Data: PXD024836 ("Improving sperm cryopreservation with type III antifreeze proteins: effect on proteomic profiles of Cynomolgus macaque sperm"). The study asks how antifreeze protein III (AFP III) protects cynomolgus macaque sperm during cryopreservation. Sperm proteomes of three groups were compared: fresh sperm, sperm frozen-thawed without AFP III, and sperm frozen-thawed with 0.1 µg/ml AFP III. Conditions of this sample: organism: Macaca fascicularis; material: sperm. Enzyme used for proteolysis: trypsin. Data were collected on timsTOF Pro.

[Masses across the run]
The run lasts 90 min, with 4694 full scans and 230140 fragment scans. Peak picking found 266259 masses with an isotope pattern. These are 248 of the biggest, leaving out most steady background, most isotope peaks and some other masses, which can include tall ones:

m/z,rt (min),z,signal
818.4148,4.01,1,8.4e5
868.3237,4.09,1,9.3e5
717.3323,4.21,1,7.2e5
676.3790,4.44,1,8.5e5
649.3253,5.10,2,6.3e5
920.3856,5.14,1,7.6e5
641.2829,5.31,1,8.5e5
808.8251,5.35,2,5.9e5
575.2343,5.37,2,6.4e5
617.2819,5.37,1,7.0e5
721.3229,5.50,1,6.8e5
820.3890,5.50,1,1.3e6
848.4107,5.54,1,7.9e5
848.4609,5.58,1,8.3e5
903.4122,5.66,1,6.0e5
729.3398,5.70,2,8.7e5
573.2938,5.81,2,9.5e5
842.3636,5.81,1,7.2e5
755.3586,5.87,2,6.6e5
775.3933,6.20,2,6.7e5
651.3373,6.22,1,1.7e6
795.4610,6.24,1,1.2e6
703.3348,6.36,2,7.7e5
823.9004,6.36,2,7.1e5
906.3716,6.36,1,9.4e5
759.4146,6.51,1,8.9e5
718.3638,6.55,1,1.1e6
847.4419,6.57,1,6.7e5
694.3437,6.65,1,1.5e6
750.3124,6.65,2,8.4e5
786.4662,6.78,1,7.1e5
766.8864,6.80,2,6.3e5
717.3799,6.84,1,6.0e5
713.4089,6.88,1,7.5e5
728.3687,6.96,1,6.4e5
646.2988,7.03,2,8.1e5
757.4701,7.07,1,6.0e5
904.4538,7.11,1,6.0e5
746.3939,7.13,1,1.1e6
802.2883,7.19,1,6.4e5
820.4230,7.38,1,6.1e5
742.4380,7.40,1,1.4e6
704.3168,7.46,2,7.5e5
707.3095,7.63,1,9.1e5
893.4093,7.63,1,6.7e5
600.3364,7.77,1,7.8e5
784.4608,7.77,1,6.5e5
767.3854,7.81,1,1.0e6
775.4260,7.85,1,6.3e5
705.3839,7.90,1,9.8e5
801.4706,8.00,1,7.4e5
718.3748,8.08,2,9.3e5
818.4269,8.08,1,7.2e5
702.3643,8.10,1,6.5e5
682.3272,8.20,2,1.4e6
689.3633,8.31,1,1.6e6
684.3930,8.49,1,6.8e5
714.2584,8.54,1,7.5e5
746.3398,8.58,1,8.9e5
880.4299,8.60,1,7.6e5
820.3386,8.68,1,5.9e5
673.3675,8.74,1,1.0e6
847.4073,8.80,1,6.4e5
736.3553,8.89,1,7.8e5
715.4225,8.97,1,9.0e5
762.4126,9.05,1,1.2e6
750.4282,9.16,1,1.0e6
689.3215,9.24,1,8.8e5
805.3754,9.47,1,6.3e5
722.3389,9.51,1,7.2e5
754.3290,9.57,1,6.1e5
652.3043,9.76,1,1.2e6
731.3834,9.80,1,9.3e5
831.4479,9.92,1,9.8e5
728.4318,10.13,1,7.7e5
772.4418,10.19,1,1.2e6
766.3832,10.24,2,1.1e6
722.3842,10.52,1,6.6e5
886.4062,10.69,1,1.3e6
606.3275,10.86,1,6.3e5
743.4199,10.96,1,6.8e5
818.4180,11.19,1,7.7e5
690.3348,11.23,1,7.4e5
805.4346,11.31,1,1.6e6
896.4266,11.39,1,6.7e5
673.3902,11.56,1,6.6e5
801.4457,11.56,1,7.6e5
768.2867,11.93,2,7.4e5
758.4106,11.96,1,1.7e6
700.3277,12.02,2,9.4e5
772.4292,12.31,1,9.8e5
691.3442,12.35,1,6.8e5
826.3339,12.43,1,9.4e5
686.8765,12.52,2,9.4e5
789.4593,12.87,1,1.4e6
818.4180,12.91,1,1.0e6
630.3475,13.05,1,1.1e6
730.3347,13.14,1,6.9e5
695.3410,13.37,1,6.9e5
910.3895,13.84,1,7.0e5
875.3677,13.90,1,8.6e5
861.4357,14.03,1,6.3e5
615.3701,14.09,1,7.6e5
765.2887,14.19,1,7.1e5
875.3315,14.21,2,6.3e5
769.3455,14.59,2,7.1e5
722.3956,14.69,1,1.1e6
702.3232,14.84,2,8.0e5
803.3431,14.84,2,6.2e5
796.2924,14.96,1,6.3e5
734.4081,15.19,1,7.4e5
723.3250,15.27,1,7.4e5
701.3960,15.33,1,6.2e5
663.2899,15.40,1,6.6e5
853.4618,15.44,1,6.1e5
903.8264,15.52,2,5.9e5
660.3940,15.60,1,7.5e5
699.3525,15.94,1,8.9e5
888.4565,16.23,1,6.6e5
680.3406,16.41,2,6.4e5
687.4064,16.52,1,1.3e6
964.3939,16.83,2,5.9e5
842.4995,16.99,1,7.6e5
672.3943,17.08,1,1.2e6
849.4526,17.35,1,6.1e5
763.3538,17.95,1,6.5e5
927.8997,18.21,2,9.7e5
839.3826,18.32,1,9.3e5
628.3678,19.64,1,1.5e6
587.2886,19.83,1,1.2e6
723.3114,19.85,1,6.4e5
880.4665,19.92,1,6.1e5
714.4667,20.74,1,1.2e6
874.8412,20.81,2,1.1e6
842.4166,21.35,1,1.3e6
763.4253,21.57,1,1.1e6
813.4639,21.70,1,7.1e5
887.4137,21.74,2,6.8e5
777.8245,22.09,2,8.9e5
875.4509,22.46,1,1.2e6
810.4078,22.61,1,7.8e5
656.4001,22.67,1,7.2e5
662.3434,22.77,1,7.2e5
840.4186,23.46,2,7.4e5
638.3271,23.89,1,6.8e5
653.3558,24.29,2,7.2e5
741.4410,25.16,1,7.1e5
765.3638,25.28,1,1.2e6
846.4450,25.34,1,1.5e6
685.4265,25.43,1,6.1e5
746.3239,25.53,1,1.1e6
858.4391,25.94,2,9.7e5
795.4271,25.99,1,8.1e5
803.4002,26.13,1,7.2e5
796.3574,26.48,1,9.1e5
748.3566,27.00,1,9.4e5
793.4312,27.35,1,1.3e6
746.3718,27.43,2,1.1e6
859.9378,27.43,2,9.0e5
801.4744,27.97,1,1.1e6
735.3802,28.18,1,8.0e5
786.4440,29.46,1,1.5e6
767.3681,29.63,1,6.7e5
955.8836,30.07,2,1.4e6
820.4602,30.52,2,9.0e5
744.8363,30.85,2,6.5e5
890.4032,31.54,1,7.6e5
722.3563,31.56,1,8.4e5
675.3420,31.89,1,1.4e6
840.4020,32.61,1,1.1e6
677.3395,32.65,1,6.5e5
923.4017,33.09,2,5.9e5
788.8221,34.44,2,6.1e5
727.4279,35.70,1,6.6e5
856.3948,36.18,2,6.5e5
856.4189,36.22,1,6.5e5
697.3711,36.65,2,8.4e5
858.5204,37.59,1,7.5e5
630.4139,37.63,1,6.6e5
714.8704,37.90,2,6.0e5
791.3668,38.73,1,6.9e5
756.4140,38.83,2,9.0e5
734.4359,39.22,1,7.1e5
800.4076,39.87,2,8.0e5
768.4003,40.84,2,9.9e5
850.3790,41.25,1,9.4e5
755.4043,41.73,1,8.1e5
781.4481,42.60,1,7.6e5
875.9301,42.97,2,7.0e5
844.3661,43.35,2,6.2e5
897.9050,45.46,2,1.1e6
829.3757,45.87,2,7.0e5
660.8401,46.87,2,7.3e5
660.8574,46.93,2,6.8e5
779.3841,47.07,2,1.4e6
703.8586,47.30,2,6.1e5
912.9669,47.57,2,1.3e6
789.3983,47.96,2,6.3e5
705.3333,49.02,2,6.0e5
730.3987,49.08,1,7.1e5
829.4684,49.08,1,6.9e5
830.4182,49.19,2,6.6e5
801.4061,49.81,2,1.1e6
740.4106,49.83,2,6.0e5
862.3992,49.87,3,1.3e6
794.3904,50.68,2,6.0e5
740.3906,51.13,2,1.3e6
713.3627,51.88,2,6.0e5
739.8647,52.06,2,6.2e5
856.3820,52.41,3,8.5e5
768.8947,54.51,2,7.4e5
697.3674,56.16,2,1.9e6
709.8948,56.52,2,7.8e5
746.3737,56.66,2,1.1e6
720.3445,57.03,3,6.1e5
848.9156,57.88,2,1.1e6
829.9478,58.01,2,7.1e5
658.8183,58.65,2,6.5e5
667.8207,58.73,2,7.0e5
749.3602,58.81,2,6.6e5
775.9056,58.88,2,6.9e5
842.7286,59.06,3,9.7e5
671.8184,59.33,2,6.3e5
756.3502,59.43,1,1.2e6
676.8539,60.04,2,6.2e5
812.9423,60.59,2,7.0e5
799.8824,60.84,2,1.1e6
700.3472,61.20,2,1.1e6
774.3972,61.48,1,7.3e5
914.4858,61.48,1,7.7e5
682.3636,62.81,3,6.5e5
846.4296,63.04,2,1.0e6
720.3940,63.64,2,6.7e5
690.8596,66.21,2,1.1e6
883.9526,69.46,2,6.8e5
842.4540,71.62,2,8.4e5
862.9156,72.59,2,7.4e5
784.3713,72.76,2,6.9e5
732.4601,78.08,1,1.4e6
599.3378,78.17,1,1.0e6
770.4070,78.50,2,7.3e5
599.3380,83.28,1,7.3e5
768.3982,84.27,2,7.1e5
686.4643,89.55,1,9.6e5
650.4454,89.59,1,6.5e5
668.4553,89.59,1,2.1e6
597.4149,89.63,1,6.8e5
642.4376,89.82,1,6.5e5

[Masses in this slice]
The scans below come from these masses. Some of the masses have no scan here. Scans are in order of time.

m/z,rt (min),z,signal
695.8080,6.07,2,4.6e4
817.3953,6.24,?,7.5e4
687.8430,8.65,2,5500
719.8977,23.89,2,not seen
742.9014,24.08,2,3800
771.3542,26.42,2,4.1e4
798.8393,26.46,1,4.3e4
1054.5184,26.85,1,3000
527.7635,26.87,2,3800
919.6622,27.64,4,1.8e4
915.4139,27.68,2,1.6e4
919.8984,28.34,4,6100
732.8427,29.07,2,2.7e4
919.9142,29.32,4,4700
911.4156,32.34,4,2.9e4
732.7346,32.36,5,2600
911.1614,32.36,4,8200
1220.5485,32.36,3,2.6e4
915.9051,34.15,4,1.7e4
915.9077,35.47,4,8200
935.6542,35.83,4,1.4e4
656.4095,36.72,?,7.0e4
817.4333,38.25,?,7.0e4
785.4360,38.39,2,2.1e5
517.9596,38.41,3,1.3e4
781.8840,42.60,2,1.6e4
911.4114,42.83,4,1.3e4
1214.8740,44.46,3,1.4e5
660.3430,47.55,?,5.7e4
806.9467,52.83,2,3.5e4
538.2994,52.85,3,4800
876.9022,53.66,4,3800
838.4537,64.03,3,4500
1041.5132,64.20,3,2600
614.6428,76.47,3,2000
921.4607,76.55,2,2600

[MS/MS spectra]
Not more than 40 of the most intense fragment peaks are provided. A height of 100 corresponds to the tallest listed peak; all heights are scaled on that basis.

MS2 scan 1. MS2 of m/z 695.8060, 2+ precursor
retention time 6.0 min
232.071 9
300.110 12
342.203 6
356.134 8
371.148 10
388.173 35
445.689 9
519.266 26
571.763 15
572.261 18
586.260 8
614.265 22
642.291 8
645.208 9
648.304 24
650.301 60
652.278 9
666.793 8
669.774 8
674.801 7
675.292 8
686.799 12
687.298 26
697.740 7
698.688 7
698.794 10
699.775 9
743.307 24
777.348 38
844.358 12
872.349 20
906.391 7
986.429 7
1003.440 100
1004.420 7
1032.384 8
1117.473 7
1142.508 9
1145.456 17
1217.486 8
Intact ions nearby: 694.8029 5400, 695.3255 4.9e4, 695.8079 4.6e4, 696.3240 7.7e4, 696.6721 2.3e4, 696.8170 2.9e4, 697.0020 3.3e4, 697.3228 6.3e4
Peak annotations: 519.266 is y4, 648.304 is y5, 777.348 is y6, 906.391 is y7, 1003.440 is y8, 232.071 is b2, 388.173 is b3, 614.265 is b5, 743.307 is b6, 872.349 is b7, 1032.384 is b8, 1145.456 is b9, 1142.508 is y9-NH3, 571.763 is y9-NH3^2, 371.148 is b3-NH3, 844.358 is a7, 1117.473 is a9, 686.799 is prec-H2O^2, 687.298 is prec-NH3^2, 645.208 is int(PEEEC[Carbamidomethyl]), 572.261 is y9-NH3^2 iso1
Leading candidate: AC[Carbamidomethyl]RPEEEC[Carbamidomethyl]LAR, probability 99%

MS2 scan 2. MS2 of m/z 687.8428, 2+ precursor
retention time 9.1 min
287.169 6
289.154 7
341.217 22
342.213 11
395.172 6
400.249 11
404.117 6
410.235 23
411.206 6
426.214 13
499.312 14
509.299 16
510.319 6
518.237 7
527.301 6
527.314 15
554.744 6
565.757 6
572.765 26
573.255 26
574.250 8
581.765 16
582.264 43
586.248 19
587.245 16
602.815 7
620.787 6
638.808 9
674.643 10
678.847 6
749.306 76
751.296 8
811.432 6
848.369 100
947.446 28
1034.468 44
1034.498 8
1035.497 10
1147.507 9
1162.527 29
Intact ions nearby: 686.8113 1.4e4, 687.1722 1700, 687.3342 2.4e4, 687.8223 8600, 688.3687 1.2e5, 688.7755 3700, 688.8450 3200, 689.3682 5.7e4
Peak annotations: 289.154 is y3, 426.214 is y4, 586.248 is y5, 749.306 is y6, 848.369 is y7, 947.446 is y8, 1034.498 is y9, 1162.527 is y10, 581.765 is y10^2, 341.217 is b3, 527.314 is b5, 572.765 is y10-H2O^2, 573.255 is y10-NH3^2, 410.235 is b4-H2O, 509.299 is b5-H2O, 678.847 is prec-H2O^2, 1035.497 is y9 iso1
Leading candidate: VIQSVVYC[Carbamidomethyl]HGGR, probability 99%

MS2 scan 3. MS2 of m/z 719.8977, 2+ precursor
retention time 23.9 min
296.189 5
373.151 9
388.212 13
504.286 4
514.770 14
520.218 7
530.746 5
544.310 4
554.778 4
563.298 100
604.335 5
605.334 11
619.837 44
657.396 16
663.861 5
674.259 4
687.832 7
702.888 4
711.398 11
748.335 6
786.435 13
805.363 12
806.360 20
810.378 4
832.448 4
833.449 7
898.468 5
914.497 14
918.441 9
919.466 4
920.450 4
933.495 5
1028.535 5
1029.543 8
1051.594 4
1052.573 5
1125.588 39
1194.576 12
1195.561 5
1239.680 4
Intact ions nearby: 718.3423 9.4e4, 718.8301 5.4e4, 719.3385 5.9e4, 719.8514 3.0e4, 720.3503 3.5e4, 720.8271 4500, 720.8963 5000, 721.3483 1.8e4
Peak annotations: 388.212 is y4, 544.310 is y5, 657.396 is y6, 786.435 is y7, 914.497 is y8, 1028.535 is y9, 514.770 is y9^2, 1125.588 is y10, 563.298 is y10^2, 619.837 is y11^2, 554.778 is y10-NH3^2, 296.189 is b3-H2O
Leading candidate: LSLPNQELRPGSK, probability 99%

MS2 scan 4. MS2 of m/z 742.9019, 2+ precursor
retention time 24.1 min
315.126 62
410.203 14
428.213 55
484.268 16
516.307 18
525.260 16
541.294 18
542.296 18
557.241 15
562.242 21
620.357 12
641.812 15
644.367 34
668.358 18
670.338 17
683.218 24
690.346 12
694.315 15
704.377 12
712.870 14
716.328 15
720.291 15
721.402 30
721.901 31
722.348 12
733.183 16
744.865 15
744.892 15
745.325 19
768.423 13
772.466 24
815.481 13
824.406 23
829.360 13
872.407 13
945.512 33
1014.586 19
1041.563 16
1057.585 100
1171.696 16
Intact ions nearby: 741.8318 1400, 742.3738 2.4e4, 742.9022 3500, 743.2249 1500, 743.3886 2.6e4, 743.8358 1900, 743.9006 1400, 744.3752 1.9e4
Peak annotations: 516.307 is y4, 644.367 is y5, 815.481 is y6, 1057.585 is y8, 315.126 is b3, 428.213 is b4, 541.294 is b5, 670.338 is b6, 410.203 is b4-H2O, 824.406 is b7-NH3
Leading candidate: DAQILEK[Carbamyl]QQIQK, probability 90%

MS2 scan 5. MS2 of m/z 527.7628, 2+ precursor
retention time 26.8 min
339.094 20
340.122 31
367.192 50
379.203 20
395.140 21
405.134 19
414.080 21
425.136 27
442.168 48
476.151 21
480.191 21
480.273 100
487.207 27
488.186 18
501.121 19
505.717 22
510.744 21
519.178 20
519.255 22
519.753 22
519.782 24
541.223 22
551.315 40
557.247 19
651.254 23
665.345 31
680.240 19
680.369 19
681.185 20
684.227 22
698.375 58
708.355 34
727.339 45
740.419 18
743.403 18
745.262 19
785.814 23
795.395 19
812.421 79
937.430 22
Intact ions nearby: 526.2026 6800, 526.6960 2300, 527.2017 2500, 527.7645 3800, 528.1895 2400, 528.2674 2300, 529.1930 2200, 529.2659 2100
Peak annotations: 367.192 is y3, 480.273 is y4, 551.315 is y5, 698.375 is y6, 812.421 is y7, 795.395 is y7-NH3, 340.122 is b3-NH3, 557.247 is b5-H2O, 727.339 is b7-H2O, 519.255 is prec-NH3^2, 519.753 is prec-NH3^2 iso1
Leading candidate: QNNFALGYK, probability 99%

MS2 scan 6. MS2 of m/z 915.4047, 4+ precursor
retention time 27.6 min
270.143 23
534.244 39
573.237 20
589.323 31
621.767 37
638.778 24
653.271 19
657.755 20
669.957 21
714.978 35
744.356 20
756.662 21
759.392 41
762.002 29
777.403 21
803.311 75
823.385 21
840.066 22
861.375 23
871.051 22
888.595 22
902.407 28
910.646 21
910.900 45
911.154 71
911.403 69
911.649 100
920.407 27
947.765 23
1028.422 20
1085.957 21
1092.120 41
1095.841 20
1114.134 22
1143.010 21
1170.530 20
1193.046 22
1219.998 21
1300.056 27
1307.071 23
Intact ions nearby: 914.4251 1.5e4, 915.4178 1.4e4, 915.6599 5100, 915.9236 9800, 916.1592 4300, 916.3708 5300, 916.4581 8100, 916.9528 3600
Peak annotations: 589.323 is y5, 777.403 is y7, 638.778 is y11^2, 803.311 is b7, 1028.422 is b9, 653.271 is b11^2, 1085.957 is b19^2, 762.002 is b20^3, 759.392 is y7-H2O, 920.407 is y8-NH3, 910.900 is prec-H2O^4, 911.154 is prec-NH3^4, 911.403 is prec-NH3^4 iso1, 911.649 is prec-NH3^4 iso2
Leading candidate: C[Carbamidomethyl]IHSSAM[Oxidation]PQNYQDSLGHEVIVN[Ammonia-loss]NQC[Carbamidomethyl]STNSLQK, probability 15% / C[Carbamidomethyl]IHSSAM[Oxidation]PQNYQDSLGHEVIVNN[Ammonia-loss]QC[Carbamidomethyl]STNSLQK, probability 15% / C[Carbamidomethyl]IHSSAM[Oxidation]PQNYQDSLGHEVIVNNQ[Ammonia-loss]C[Carbamidomethyl]STNSLQK, probability 10%

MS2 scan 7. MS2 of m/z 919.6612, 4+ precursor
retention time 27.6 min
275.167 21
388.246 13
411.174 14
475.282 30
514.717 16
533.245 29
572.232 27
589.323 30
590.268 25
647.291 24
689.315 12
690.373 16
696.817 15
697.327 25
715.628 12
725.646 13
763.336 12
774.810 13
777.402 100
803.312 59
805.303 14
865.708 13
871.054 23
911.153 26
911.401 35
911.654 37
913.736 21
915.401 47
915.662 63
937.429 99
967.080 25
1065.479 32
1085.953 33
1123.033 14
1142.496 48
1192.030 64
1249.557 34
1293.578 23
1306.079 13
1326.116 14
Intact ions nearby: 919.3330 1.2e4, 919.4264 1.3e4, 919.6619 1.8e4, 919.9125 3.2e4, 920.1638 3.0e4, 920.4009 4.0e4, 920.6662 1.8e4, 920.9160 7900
Peak annotations: 275.167 is y2, 388.246 is y3, 475.282 is y4, 589.323 is y5, 690.373 is y6, 777.402 is y7, 937.429 is y8, 1065.479 is y9, 533.245 is y9^2, 590.268 is y10^2, 1293.578 is y11, 647.291 is y11^2, 696.817 is y12^2, 411.174 is b3, 803.312 is b7, 514.717 is b9^2, 774.810 is b13^2, 1085.953 is b19^2, 1142.496 is b20^2, 1192.030 is b21^2, 1306.079 is b23^2, 871.054 is b23^3, 913.736 is b24^3, 967.080 is b25^3, 915.401 is prec-NH3^4
Leading candidate: C[Carbamidomethyl]IHSSAM[Oxidation]PQNYQDSLGHEVIVNNQC[Carbamidomethyl]STNSLQK, probability 90%

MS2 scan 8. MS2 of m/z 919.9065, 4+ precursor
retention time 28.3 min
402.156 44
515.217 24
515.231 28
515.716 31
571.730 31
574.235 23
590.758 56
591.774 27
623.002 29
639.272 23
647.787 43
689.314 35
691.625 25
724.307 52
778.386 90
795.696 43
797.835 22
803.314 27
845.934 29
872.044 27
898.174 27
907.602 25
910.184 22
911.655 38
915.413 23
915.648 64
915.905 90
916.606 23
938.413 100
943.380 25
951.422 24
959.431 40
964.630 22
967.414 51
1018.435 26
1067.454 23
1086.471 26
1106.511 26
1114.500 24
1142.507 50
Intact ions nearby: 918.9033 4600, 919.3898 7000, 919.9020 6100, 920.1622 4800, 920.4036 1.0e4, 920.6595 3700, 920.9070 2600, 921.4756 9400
Peak annotations: 778.386 is y7, 938.413 is y8, 590.758 is y10^2, 647.787 is y11^2, 803.314 is b7, 402.156 is b7^2, 571.730 is b10^2, 724.307 is b19^3, 1142.507 is b20^2, 639.272 is y11-NH3^2, 915.413 is prec-H2O^4, 915.648 is prec-NH3^4, 915.905 is prec-NH3^4 iso1
Leading candidate: C[Carbamidomethyl]IHSSAM[Oxidation]PQNYQDSLGHEVIVNNQC[Carbamidomethyl]STN[Deamidated]SLQK, probability 45% / C[Carbamidomethyl]IHSSAM[Oxidation]PQNYQDSLGHEVIVNNQC[Carbamidomethyl]STNSLQ[Deamidated]K, probability 25%

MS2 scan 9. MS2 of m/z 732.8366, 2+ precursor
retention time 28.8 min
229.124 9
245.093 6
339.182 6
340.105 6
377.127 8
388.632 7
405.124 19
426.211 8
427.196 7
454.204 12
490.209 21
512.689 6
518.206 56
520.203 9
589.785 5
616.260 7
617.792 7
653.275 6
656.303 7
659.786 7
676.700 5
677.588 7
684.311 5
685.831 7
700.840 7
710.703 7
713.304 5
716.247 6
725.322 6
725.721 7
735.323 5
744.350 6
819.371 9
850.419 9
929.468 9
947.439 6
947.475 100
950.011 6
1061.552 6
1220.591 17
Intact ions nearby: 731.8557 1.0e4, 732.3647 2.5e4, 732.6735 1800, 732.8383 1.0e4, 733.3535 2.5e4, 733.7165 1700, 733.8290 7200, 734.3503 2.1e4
Peak annotations: 850.419 is y8, 947.475 is y9, 1220.591 is y11, 684.311 is y12^2, 245.093 is b2, 405.124 is b3, 518.206 is b4, 929.468 is y9-H2O, 377.127 is a3, 490.209 is a4, 700.840 is prec-CH4SO^2
Leading candidate: PM[Oxidation]C[Carbamidomethyl]IPPSYADLGK, probability 85%

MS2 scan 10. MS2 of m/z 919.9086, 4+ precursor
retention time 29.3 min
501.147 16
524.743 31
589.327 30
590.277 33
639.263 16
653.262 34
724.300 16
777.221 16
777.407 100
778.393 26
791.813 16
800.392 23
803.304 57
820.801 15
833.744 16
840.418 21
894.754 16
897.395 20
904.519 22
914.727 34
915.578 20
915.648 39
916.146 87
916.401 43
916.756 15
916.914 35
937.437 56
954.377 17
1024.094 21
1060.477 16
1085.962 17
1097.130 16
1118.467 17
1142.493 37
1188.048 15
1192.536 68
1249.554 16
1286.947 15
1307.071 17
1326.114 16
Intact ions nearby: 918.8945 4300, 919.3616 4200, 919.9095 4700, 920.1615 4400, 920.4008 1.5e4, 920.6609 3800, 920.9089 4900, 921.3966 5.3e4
Peak annotations: 589.327 is y5, 777.407 is y7, 937.437 is y8, 590.277 is y10^2, 1060.477 is y28^3, 803.304 is b7, 653.262 is b11^2, 1085.962 is b19^2, 1142.493 is b20^2, 1249.554 is b22^2, 1097.130 is b29^3, 524.743 is y9-NH3^2, 915.648 is prec-NH3^4
Leading candidate: C[Carbamidomethyl]IHSSAM[Oxidation]PQNYQDSLGHEVIVN[Deamidated]NQC[Carbamidomethyl]STNSLQK, probability 45% / C[Carbamidomethyl]IHSSAM[Oxidation]PQNYQDSLGHEVIVNNQC[Carbamidomethyl]STNSLQK selected as M+1, probability 20% / C[Carbamidomethyl]IHSSAM[Oxidation]PQNYQDSLGHEVIVNN[Deamidated]QC[Carbamidomethyl]STNSLQK, probability 10%

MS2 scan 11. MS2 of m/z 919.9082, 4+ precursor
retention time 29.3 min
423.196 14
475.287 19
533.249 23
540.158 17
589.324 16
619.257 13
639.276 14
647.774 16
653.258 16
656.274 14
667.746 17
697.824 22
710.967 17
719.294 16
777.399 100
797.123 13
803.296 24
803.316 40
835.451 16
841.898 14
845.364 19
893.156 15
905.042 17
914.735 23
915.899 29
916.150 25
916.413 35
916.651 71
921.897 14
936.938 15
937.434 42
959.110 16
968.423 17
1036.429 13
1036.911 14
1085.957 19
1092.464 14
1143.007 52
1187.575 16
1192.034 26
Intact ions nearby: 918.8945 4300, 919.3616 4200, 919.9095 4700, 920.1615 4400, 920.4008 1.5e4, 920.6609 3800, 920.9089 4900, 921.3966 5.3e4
Peak annotations: 475.287 is y4, 589.324 is y5, 777.399 is y7, 937.434 is y8, 533.249 is y9^2, 656.274 is b6, 803.316 is b7, 653.258 is b11^2, 1036.429 is b18^2, 1085.957 is b19^2, 1192.034 is b21^2, 423.196 is int(GHEV)
Leading candidate: C[Carbamidomethyl]IHSSAM[Oxidation]PQNYQDSLGHEVIVNNQC[Carbamidomethyl]STNSLQK selected as M+1, probability 35% / C[Carbamidomethyl]IHSSAM[Oxidation]PQNYQDSLGHEVIVN[Deamidated]NQC[Carbamidomethyl]STNSLQK, probability 25% / C[Carbamidomethyl]IHSSAM[Oxidation]PQNYQDSLGHEVIVNN[Deamidated]QC[Carbamidomethyl]STNSLQK, probability 20% / C[Carbamidomethyl]IHSSAM[Oxidation]PQNYQDSLGHEVIVNNQ[Deamidated]C[Carbamidomethyl]STNSLQK, probability 5%

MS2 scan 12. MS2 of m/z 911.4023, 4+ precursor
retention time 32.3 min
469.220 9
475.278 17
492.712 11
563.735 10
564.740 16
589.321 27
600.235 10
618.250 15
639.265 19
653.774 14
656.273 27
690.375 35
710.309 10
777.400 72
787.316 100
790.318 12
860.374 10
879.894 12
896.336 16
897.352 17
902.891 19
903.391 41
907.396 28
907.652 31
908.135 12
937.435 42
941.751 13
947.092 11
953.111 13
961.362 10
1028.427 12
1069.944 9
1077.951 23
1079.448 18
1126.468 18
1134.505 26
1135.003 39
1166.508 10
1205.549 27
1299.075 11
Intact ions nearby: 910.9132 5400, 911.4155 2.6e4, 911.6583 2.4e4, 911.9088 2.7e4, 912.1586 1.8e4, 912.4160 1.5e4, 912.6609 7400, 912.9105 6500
Peak annotations: 475.278 is y4, 589.321 is y5, 690.375 is y6, 777.400 is y7, 937.435 is y8, 469.220 is y8^2, 656.273 is b6, 787.316 is b7, 1126.468 is b10, 563.735 is b10^2, 1028.427 is b18^2, 1077.951 is b19^2, 1134.505 is b20^2, 1135.003 is b20^2 iso1
Leading candidate: C[Carbamidomethyl]IHSSAMPQNYQDSLGHEVIVN[Ammonia-loss]NQC[Carbamidomethyl]STNSLQK, probability 15% / C[Carbamidomethyl]IHSSAMPQNYQDSLGHEVIVNN[Ammonia-loss]QC[Carbamidomethyl]STNSLQK, probability 15% / C[Carbamidomethyl]IHSSAMPQNYQDSLGHEVIVNNQ[Ammonia-loss]C[Carbamidomethyl]STNSLQK, probability 10%

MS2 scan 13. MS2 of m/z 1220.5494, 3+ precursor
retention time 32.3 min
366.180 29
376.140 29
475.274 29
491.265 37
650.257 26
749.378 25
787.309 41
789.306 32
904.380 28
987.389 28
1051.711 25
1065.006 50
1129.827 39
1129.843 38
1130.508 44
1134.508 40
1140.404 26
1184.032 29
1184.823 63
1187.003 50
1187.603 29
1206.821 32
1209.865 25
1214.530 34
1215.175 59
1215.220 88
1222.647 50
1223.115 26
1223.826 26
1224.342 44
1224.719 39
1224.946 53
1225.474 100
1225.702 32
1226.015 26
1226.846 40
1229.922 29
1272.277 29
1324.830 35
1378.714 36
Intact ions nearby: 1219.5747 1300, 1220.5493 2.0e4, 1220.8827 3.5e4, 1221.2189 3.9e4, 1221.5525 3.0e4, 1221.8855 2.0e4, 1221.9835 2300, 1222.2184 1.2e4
Against scan 7, the neutral mass is about 15.99 Da lighter. Moved by the same mass, divided by the ion's charge: that scan's b7 to 787.309, b20^2 to 1134.508, b21^2 to 1184.032.
Peak annotations: 787.309 is b7, 1134.508 is b20^2, 1184.032 is b21^2
Leading candidate: C[Carbamidomethyl]IHSSAMPQNYQDSLGHEVIVNNQC[Carbamidomethyl]STNSLQK, probability 60%

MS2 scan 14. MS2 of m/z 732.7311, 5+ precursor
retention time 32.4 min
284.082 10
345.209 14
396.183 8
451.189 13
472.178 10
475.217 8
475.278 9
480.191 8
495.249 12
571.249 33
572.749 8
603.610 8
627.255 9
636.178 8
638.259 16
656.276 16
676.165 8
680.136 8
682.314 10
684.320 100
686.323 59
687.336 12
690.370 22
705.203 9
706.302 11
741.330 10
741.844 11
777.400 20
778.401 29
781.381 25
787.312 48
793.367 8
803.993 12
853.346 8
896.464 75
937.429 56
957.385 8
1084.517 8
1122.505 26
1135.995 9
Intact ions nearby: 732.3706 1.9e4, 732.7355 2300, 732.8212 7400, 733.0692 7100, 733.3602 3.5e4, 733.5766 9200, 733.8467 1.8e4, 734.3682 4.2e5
Relative to scan 7, the neutral mass is about 16.00 Da lighter. The peaks in common include that scan's y4, y6, y7 and y8. Moved by the same mass: that scan's b7 to 787.312.
Peak annotations: 475.278 is y4, 690.370 is y6, 777.400 is y7, 937.429 is y8, 656.276 is b6, 787.312 is b7, 638.259 is b6-H2O
Leading candidate: C[Carbamidomethyl]IHSSAMPQNYQDSLGHEVIVNNQC[Carbamidomethyl]STNSLQK, probability 60%

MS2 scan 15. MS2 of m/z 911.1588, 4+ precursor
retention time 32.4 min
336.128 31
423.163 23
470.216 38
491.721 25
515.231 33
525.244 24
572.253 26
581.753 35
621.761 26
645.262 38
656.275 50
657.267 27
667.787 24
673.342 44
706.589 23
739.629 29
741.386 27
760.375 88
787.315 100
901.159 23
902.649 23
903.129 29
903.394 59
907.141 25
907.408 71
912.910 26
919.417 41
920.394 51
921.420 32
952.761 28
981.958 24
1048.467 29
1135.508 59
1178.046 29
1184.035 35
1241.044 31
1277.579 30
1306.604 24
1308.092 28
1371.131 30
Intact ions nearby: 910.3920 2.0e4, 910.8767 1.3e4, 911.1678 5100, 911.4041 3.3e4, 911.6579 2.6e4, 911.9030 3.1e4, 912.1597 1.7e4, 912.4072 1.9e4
Peak annotations: 919.417 is y8, 656.275 is b6, 787.315 is b7, 645.262 is b11^2, 1184.035 is b21^2, 1241.044 is b22^2, 673.342 is y6-NH3, 741.386 is y7-H2O, 515.231 is y9-H2O^2, 572.253 is y10-H2O^2, 1306.604 is y23-H2O^2, 1371.131 is y24-NH3^2
Leading candidate: C[Carbamidomethyl]IHSSAMPQNYQDSLGHEVIVNNQC[Carbamidomethyl]S[Dehydrated]TNSLQK, probability 15% / C[Carbamidomethyl]IHSSAMPQNYQDSLGHEVIVNNQC[Carbamidomethyl]ST[Dehydrated]NSLQK, probability 10% / C[Carbamidomethyl]IHSSAMPQNYQDSLGHEVIVNNQC[Carbamidomethyl]STNS[Dehydrated]LQK, probability 5%

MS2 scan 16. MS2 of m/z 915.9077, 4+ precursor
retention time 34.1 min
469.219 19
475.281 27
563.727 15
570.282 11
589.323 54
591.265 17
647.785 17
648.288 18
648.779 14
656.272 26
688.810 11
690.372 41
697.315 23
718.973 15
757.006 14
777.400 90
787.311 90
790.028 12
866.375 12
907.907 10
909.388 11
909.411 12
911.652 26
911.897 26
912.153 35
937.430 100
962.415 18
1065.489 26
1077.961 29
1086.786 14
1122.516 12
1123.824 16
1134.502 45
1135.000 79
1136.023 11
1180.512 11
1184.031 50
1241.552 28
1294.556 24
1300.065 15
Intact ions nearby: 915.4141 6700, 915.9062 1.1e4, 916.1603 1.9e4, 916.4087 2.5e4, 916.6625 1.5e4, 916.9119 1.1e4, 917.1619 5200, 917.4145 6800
Compared with scan 7, the neutral mass is about 15.01 Da lighter. Recurring here: scan 7's y4, y5, y6, y7, y8 and y9.
Peak annotations: 475.281 is y4, 589.323 is y5, 690.372 is y6, 777.400 is y7, 937.430 is y8, 469.219 is y8^2, 1065.489 is y9, 1180.512 is y10, 1294.556 is y11, 647.785 is y11^2, 697.315 is y12^2, 1122.516 is y20^2, 656.272 is b6, 787.311 is b7, 1077.961 is b19^2, 718.973 is b19^3, 1134.502 is b20^2, 1184.031 is b21^2, 911.652 is prec-NH3^4, 648.288 is y11^2 iso1, 911.897 is prec-NH3^4 iso1, 912.153 is prec-NH3^4 iso2, 1135.000 is b20^2 iso1
Leading candidate: C[Carbamidomethyl]IHSSAMPQNYQDSLGHEVIVNN[Deamidated]QC[Carbamidomethyl]STNSLQK, probability 75% / C[Carbamidomethyl]IHSSAMPQNYQDSLGHEVIVN[Deamidated]NQC[Carbamidomethyl]STNSLQK, probability 10%

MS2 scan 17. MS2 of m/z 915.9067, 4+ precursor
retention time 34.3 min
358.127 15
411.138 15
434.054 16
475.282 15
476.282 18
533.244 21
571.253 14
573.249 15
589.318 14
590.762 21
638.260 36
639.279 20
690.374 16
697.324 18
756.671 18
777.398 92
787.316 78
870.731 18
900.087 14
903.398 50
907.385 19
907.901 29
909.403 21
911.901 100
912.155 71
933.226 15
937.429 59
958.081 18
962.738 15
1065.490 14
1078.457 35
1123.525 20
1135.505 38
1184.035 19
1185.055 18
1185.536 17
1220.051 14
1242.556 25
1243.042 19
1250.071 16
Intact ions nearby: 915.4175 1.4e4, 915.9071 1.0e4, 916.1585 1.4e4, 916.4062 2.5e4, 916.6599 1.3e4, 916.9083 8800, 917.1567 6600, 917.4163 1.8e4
Peak annotations: 475.282 is y4, 589.318 is y5, 690.374 is y6, 777.398 is y7, 937.429 is y8, 1065.490 is y9, 533.244 is y9^2, 787.316 is b7, 1078.457 is b19^2, 638.260 is b6-H2O
Leading candidate: C[Carbamidomethyl]IHSSAMPQN[Deamidated]YQDSLGHEVIVNNQC[Carbamidomethyl]STNSLQK, probability 20% / C[Carbamidomethyl]IHSSAMPQNYQDSLGHEVIVNN[Deamidated]QC[Carbamidomethyl]STNSLQK, probability 15% / C[Carbamidomethyl]IHSSAMPQNYQ[Deamidated]DSLGHEVIVNNQC[Carbamidomethyl]STNSLQK, probability 10% / C[Carbamidomethyl]IHSSAMPQNYQDSLGHEVIVN[Deamidated]NQC[Carbamidomethyl]STNSLQK, probability 5%

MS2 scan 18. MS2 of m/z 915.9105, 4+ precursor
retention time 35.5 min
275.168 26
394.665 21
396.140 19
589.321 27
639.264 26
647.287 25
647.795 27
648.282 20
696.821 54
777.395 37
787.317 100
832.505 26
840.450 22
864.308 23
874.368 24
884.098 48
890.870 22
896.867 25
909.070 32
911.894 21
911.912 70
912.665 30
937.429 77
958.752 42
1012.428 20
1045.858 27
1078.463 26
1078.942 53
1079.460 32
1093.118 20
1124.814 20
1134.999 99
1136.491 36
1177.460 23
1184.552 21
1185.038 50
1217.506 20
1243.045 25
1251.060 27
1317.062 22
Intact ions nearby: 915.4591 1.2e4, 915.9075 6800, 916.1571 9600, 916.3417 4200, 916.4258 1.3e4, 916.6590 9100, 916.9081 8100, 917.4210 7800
Peak annotations: 275.168 is y2, 589.321 is y5, 777.395 is y7, 937.429 is y8, 647.287 is y11^2, 696.821 is y12^2, 958.752 is y25^3, 787.317 is b7, 1012.428 is b9, 1078.463 is b19^2, 1134.999 is b20^2, 1184.552 is b21^2, 647.795 is y11^2 iso1
Leading candidate: C[Carbamidomethyl]IHSSAMPQN[Deamidated]YQDSLGHEVIVNNQC[Carbamidomethyl]STNSLQK, probability 40% / C[Carbamidomethyl]IHSSAMPQNYQ[Deamidated]DSLGHEVIVNNQC[Carbamidomethyl]STNSLQK, probability 25% / C[Carbamidomethyl]IHSSAMPQNYQDSLGHEVIVNNQC[Carbamidomethyl]STNSLQK selected as M+1, probability 5%

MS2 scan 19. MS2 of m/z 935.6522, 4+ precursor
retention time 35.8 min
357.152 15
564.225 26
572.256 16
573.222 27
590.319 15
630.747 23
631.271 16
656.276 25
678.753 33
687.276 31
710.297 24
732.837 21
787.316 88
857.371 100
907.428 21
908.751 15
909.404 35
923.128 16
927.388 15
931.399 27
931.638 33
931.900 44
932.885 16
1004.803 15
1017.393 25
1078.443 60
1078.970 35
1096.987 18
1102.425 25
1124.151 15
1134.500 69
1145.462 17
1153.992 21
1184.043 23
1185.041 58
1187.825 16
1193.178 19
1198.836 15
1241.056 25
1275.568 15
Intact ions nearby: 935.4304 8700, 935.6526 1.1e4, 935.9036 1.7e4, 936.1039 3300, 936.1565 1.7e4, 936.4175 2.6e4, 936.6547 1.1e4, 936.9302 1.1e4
Peak annotations: 857.371 is y7, 1017.393 is y8, 1145.462 is y9, 573.222 is y9^2, 687.276 is y11^2, 656.276 is b6, 787.316 is b7, 1134.500 is b20^2, 1184.043 is b21^2, 1241.056 is b22^2, 564.225 is y9-H2O^2, 1275.568 is y11-H3PO4, 678.753 is y11-NH3^2, 931.399 is prec-NH3^4
Leading candidate: C[Carbamidomethyl]IHSSAMPQNYQDSLGHEVIVNNQC[Carbamidomethyl]STNS[Phospho]LQK, probability 60% / C[Carbamidomethyl]IHSSAMPQNYQDSLGHEVIVNNQC[Carbamidomethyl]ST[Phospho]NSLQK, probability 10% / C[Carbamidomethyl]IHSSAMPQNYQDSLGHEVIVNNQC[Carbamidomethyl]S[Phospho]TNSLQK, probability 10%

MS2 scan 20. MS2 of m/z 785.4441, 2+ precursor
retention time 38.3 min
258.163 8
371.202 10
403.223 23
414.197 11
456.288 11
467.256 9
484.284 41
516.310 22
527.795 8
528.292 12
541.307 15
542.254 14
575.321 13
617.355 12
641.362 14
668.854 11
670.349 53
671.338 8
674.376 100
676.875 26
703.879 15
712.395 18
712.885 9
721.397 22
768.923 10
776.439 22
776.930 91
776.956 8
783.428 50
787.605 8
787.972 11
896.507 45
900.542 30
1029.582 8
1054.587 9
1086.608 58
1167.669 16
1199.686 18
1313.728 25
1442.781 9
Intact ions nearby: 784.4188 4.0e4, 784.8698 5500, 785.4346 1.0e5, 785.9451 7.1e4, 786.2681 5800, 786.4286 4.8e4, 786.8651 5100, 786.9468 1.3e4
Peak annotations: 403.223 is y4, 516.310 is y5, 617.355 is y6, 674.376 is y7, 900.542 is y9, 1029.582 is y10, 1086.608 is y11, 1199.686 is y12, 1313.728 is y13, 721.397 is y14^2, 371.202 is b3, 484.284 is b4, 541.307 is b5, 670.349 is b6, 783.428 is b7, 896.507 is b8, 1054.587 is b10, 527.795 is b10^2, 1167.669 is b11, 641.362 is b12^2, 676.875 is b13^2, 712.395 is b14^2, 712.885 is y14-NH3^2, 467.256 is b4-NH3, 575.321 is b11-H2O^2, 703.879 is b14-NH3^2, 456.288 is a4, 776.439 is prec-H2O^2, 776.930 is prec-NH3^2, 414.197 is int(NLGE)
Leading candidate: KQNLGELIGTLNAAK, probability 99%

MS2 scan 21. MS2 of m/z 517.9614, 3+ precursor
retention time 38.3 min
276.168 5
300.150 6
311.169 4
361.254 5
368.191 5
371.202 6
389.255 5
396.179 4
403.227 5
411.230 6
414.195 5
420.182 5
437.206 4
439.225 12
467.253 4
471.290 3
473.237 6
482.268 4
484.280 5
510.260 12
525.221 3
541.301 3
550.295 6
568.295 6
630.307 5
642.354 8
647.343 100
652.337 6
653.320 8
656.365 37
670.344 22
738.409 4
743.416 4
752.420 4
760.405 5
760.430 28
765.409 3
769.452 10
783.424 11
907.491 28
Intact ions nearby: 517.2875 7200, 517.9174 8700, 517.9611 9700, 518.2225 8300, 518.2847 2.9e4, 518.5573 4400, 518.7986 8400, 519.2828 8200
Relative to scan 20, the neutral mass is about 18.01 Da lighter. Shared peaks include that scan's b3, b4, b5, b6, b7 and y4. Shifted by that mass: that scan's y7 to 656.365.
Peak annotations: 403.227 is y4, 656.365 is y7, 769.452 is y8, 371.202 is b3, 484.280 is b4, 541.301 is b5, 670.344 is b6, 783.424 is b7, 752.420 is y8-NH3, 467.253 is b4-NH3, 652.337 is b6-H2O, 653.320 is b6-NH3, 765.409 is b7-H2O, 642.354 is a6, 300.150 is int(LGE), 311.169 is int(T[Dehydrated]LN), 368.191 is int(GT[Dehydrated]LN), 414.195 is int(NLGE)
Leading candidate: KQNLGELIGT[Dehydrated]LNAAK, probability 85%

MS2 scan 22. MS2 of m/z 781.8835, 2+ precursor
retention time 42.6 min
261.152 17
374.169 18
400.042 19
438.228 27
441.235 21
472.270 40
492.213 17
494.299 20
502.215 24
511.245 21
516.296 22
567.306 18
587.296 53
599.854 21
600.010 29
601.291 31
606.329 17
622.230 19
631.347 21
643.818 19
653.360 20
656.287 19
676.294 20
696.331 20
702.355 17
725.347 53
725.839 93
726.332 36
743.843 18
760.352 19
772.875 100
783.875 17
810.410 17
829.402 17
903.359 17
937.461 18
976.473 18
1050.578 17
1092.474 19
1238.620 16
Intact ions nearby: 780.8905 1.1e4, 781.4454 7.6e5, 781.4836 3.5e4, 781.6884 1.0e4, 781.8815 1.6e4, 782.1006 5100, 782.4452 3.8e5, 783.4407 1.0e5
Peak annotations: 438.228 is y4, 601.291 is y5, 829.402 is y7, 976.473 is y8, 725.347 is y12^2, 472.270 is b4, 587.296 is b5, 772.875 is prec-H2O^2
Leading candidate: LKTEDFEVYFSGK, probability 99%

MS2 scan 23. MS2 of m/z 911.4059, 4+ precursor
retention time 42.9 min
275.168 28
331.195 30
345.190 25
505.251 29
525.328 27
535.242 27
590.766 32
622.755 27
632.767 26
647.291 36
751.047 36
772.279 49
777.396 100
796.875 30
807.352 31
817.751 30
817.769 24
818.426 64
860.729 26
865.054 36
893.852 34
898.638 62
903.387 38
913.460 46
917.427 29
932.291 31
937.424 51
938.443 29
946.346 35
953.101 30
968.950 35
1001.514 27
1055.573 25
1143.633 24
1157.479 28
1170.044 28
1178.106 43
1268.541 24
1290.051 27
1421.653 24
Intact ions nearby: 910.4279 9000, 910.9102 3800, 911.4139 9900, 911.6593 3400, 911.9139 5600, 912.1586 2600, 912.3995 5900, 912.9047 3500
Peak annotations: nothing assigned
Leading candidate: unidentified

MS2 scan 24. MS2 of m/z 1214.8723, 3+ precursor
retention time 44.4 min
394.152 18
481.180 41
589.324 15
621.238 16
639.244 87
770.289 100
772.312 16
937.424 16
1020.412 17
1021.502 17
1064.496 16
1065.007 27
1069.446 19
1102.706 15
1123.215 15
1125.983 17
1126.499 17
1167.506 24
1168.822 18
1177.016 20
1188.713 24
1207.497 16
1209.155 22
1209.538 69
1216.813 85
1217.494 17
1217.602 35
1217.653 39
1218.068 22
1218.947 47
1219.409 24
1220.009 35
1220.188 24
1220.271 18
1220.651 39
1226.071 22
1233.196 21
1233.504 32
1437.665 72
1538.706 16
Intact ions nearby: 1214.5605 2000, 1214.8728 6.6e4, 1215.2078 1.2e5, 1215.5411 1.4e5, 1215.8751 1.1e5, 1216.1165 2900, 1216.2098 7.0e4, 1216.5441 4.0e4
Peak annotations: 589.324 is y5, 937.424 is y8, 1064.496 is y19^2, 394.152 is b3, 481.180 is b4, 639.244 is b6, 770.289 is b7, 1069.446 is b19^2, 1125.983 is b20^2, 621.238 is b6-H2O, 1065.007 is y19^2 iso1
Leading candidate: C[Pyro-carbamidomethyl]IHSSAMPQNYQDSLGHEVIVNNQC[Carbamidomethyl]STNSLQK, probability 40%

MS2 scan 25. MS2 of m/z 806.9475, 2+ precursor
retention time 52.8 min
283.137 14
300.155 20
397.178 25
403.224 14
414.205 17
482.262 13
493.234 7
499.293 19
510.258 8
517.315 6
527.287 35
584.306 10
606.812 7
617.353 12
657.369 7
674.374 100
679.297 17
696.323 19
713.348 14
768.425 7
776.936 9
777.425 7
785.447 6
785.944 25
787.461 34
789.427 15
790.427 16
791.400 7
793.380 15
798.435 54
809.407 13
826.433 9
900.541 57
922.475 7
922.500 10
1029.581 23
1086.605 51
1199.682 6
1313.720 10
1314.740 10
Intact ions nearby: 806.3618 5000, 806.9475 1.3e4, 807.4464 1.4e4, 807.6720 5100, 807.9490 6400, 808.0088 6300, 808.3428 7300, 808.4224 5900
Compared with scan 20, this peptide measures about 43.01 Da heavier. The peaks in common include scan 20's y4, y6, y7, y9, y10, y11, y12 and y13. Moved by the same mass: scan 20's b3 to 414.205, b4 to 527.287, b5 to 584.306, b6 to 713.348, b7 to 826.433.
Peak annotations: 403.224 is y4, 617.353 is y6, 674.374 is y7, 787.461 is y8, 900.541 is y9, 1029.581 is y10, 1086.605 is y11, 1199.682 is y12, 1313.720 is y13, 657.369 is y13^2, 414.205 is b3, 527.287 is b4, 584.306 is b5, 713.348 is b6, 826.433 is b7, 283.137 is b2-NH3, 397.178 is b3-NH3, 510.258 is b4-NH3, 696.323 is b6-NH3, 809.407 is b7-NH3, 922.500 is b8-NH3, 499.293 is a4, 798.435 is prec-NH3^2
Leading candidate: K[Carbamyl]QNLGELIGTLNAAK, probability 85% / [Carbamyl]-KQNLGELIGTLNAAK, probability 5%

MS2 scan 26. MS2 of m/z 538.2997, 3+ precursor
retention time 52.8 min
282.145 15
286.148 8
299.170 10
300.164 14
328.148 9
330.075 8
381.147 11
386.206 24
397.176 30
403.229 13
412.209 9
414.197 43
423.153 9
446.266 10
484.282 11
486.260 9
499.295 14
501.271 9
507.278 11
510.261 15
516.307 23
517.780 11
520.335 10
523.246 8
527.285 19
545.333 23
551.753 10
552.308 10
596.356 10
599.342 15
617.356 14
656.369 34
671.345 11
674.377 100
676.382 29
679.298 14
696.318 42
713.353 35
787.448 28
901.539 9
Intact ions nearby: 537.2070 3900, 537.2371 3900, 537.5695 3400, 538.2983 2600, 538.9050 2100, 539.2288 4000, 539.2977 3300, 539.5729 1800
Same neutral mass as scan 25, in a different charge state and at about the same time. Shared peaks include that scan's b4, b6, y4, y6, y7 and y8.
Peak annotations: 403.229 is y4, 516.307 is y5, 617.356 is y6, 674.377 is y7, 787.448 is y8, 300.164 is b2, 527.285 is b4, 713.353 is b6, 386.206 is y4-NH3, 599.342 is y6-H2O, 656.369 is y7-H2O, 397.176 is b3-NH3, 510.261 is b4-NH3, 696.318 is b6-NH3, 499.295 is a4, 299.170 is int(LNA), 414.197 is int(NLGE)
Leading candidate: K[Carbamyl]QNLGELIGTLNAAK, probability 85%

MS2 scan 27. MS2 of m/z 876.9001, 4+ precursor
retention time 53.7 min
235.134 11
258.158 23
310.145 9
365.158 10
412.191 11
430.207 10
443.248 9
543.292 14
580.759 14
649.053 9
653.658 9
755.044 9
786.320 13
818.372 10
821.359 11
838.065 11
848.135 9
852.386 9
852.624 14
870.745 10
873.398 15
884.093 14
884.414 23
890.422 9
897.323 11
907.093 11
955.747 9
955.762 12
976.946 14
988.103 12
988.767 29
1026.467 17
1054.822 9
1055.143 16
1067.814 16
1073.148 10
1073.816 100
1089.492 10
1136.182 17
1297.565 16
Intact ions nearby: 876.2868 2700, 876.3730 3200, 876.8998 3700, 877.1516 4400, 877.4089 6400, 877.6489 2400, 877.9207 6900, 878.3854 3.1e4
Peak annotations: 310.145 is y3, 365.158 is y7^2, 786.320 is y8, 988.103 is y28^3, 1054.822 is y30^3, 1073.816 is y31^3, 430.207 is b4, 543.292 is b5, 907.093 is b25^3, 412.191 is b4-H2O, 258.158 is a2
Leading candidate: VWGSITGLTEGLHGFHVHQFGDNTQGC[Carbamidomethyl]TSAGPH, probability 60%

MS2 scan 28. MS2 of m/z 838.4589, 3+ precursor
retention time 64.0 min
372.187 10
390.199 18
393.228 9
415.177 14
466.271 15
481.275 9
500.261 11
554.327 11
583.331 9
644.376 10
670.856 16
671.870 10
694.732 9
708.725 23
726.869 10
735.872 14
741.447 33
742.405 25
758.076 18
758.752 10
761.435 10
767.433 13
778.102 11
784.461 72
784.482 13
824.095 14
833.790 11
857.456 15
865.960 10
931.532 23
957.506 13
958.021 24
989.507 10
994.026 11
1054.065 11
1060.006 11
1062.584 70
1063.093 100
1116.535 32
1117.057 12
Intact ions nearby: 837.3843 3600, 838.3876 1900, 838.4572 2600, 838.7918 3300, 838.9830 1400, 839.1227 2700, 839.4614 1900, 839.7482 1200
Peak annotations: 784.461 is y7, 931.532 is y8, 466.271 is y8^2, 957.506 is y17^2, 1062.584 is y19^2, 708.725 is y19^3, 390.199 is b3, 742.405 is b7, 767.433 is y7-NH3, 1054.065 is y19-NH3^2, 372.187 is b3-H2O, 726.869 is b13-NH3^2, 481.275 is int(PIAAQ), 1063.093 is y19^2 iso1
Leading candidate: ELFPIAAQVDKEQLFPAAQVK[Carbamyl]K, probability 20% / ELFPIAAQVDKEQLFPAAQVKK[Carbamyl], probability 10%

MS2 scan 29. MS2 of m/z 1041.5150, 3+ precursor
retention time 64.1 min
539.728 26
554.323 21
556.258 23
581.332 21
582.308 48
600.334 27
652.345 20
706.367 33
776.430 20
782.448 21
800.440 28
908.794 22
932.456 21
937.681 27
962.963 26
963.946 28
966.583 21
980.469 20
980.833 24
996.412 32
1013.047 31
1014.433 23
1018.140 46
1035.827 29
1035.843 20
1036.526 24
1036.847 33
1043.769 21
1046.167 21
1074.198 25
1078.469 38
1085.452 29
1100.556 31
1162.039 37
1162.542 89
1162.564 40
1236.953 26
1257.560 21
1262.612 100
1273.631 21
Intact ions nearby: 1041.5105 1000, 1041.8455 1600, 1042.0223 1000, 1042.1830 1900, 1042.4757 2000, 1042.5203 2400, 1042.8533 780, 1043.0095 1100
Peak annotations: nothing assigned
Leading candidate: unidentified

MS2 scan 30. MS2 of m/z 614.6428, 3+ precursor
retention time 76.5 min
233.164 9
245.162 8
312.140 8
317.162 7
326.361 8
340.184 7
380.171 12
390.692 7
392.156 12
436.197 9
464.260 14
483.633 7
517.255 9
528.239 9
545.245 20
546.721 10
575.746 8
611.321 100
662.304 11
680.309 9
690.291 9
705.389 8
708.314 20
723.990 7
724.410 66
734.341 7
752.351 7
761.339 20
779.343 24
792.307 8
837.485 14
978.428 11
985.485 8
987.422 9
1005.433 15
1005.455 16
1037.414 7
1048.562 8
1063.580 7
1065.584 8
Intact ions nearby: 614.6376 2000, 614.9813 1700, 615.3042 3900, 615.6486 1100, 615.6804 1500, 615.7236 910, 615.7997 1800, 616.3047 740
Peak annotations: 464.260 is y4, 611.321 is y5, 724.410 is y6, 837.485 is y7, 1063.580 is y9, 545.245 is b4, 708.314 is b5, 779.343 is b6, 1005.455 is b8, 380.171 is b3-H2O, 690.291 is b5-H2O, 761.339 is b6-H2O, 987.422 is b8-H2O, 680.309 is a5, 340.184 is int(PEL)
Leading candidate: HPYFYAPELLFFAAR, probability 99%

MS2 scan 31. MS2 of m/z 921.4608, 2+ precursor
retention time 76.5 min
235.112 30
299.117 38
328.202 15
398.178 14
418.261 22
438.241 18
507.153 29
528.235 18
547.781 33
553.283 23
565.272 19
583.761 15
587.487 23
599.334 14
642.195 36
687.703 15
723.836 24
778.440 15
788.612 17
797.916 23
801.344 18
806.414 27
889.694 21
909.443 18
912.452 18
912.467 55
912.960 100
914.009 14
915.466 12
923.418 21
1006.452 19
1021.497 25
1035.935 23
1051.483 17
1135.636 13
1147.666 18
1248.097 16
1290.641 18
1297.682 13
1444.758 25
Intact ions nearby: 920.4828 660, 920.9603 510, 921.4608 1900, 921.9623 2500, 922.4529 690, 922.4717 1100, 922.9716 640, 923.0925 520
Peak annotations: 1297.682 is y11, 1444.758 is y12, 398.178 is b3, 912.467 is prec-H2O^2, 912.960 is prec-NH3^2
Leading candidate: HPYFYAPELLFFAAR, probability 60%

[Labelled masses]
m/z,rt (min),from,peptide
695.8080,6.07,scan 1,AC[Carbamidomethyl]RPEEEC[Carbamidomethyl]LAR
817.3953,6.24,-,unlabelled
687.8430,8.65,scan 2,VIQSVVYC[Carbamidomethyl]HGGR
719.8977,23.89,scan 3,LSLPNQELRPGSK
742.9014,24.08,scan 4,DAQILEK[Carbamyl]QQIQK
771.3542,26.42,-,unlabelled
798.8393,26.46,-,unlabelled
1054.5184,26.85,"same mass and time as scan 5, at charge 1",QNNFALGYK
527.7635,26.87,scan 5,QNNFALGYK
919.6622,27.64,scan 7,C[Carbamidomethyl]IHSSAM[Oxidation]PQNYQDSLGHEVIVNNQC[Carbamidomethyl]STNSLQK
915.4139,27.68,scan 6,C[Carbamidomethyl]IHSSAM[Oxidation]PQNYQDSLGHEVIVN[Ammonia-loss]NQC[Carbamidomethyl]STNSLQK (only a guess)
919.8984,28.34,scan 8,C[Carbamidomethyl]IHSSAM[Oxidation]PQNYQDSLGHEVIVNNQC[Carbamidomethyl]STN[Deamidated]SLQK (only a guess)
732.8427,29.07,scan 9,PM[Oxidation]C[Carbamidomethyl]IPPSYADLGK
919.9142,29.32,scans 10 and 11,C[Carbamidomethyl]IHSSAM[Oxidation]PQNYQDSLGHEVIVN[Deamidated]NQC[Carbamidomethyl]STNSLQK (only a guess)
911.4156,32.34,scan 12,C[Carbamidomethyl]IHSSAMPQNYQDSLGHEVIVN[Ammonia-loss]NQC[Carbamidomethyl]STNSLQK (only a guess)
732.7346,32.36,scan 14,C[Carbamidomethyl]IHSSAMPQNYQDSLGHEVIVNNQC[Carbamidomethyl]STNSLQK (uncertain)
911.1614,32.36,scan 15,C[Carbamidomethyl]IHSSAMPQNYQDSLGHEVIVNNQC[Carbamidomethyl]S[Dehydrated]TNSLQK (only a guess)
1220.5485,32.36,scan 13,C[Carbamidomethyl]IHSSAMPQNYQDSLGHEVIVNNQC[Carbamidomethyl]STNSLQK (uncertain)
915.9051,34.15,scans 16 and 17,C[Carbamidomethyl]IHSSAMPQNYQDSLGHEVIVNN[Deamidated]QC[Carbamidomethyl]STNSLQK (site uncertain)
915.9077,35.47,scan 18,C[Carbamidomethyl]IHSSAMPQN[Deamidated]YQDSLGHEVIVNNQC[Carbamidomethyl]STNSLQK (only a guess)
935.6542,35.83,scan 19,C[Carbamidomethyl]IHSSAMPQNYQDSLGHEVIVNNQC[Carbamidomethyl]STNS[Phospho]LQK (site uncertain)
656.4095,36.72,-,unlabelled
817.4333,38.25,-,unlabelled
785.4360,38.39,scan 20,KQNLGELIGTLNAAK
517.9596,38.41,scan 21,KQNLGELIGT[Dehydrated]LNAAK
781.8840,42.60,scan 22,LKTEDFEVYFSGK
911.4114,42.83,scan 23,unlabelled
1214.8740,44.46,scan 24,C[Pyro-carbamidomethyl]IHSSAMPQNYQDSLGHEVIVNNQC[Carbamidomethyl]STNSLQK (only a guess)
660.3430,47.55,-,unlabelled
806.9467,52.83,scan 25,K[Carbamyl]QNLGELIGTLNAAK (site uncertain)
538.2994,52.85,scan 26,K[Carbamyl]QNLGELIGTLNAAK
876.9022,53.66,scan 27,VWGSITGLTEGLHGFHVHQFGDNTQGC[Carbamidomethyl]TSAGPH (uncertain)
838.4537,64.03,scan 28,ELFPIAAQVDKEQLFPAAQVK[Carbamyl]K (only a guess)
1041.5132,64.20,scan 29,unlabelled
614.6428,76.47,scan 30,HPYFYAPELLFFAAR
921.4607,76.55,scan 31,HPYFYAPELLFFAAR (uncertain)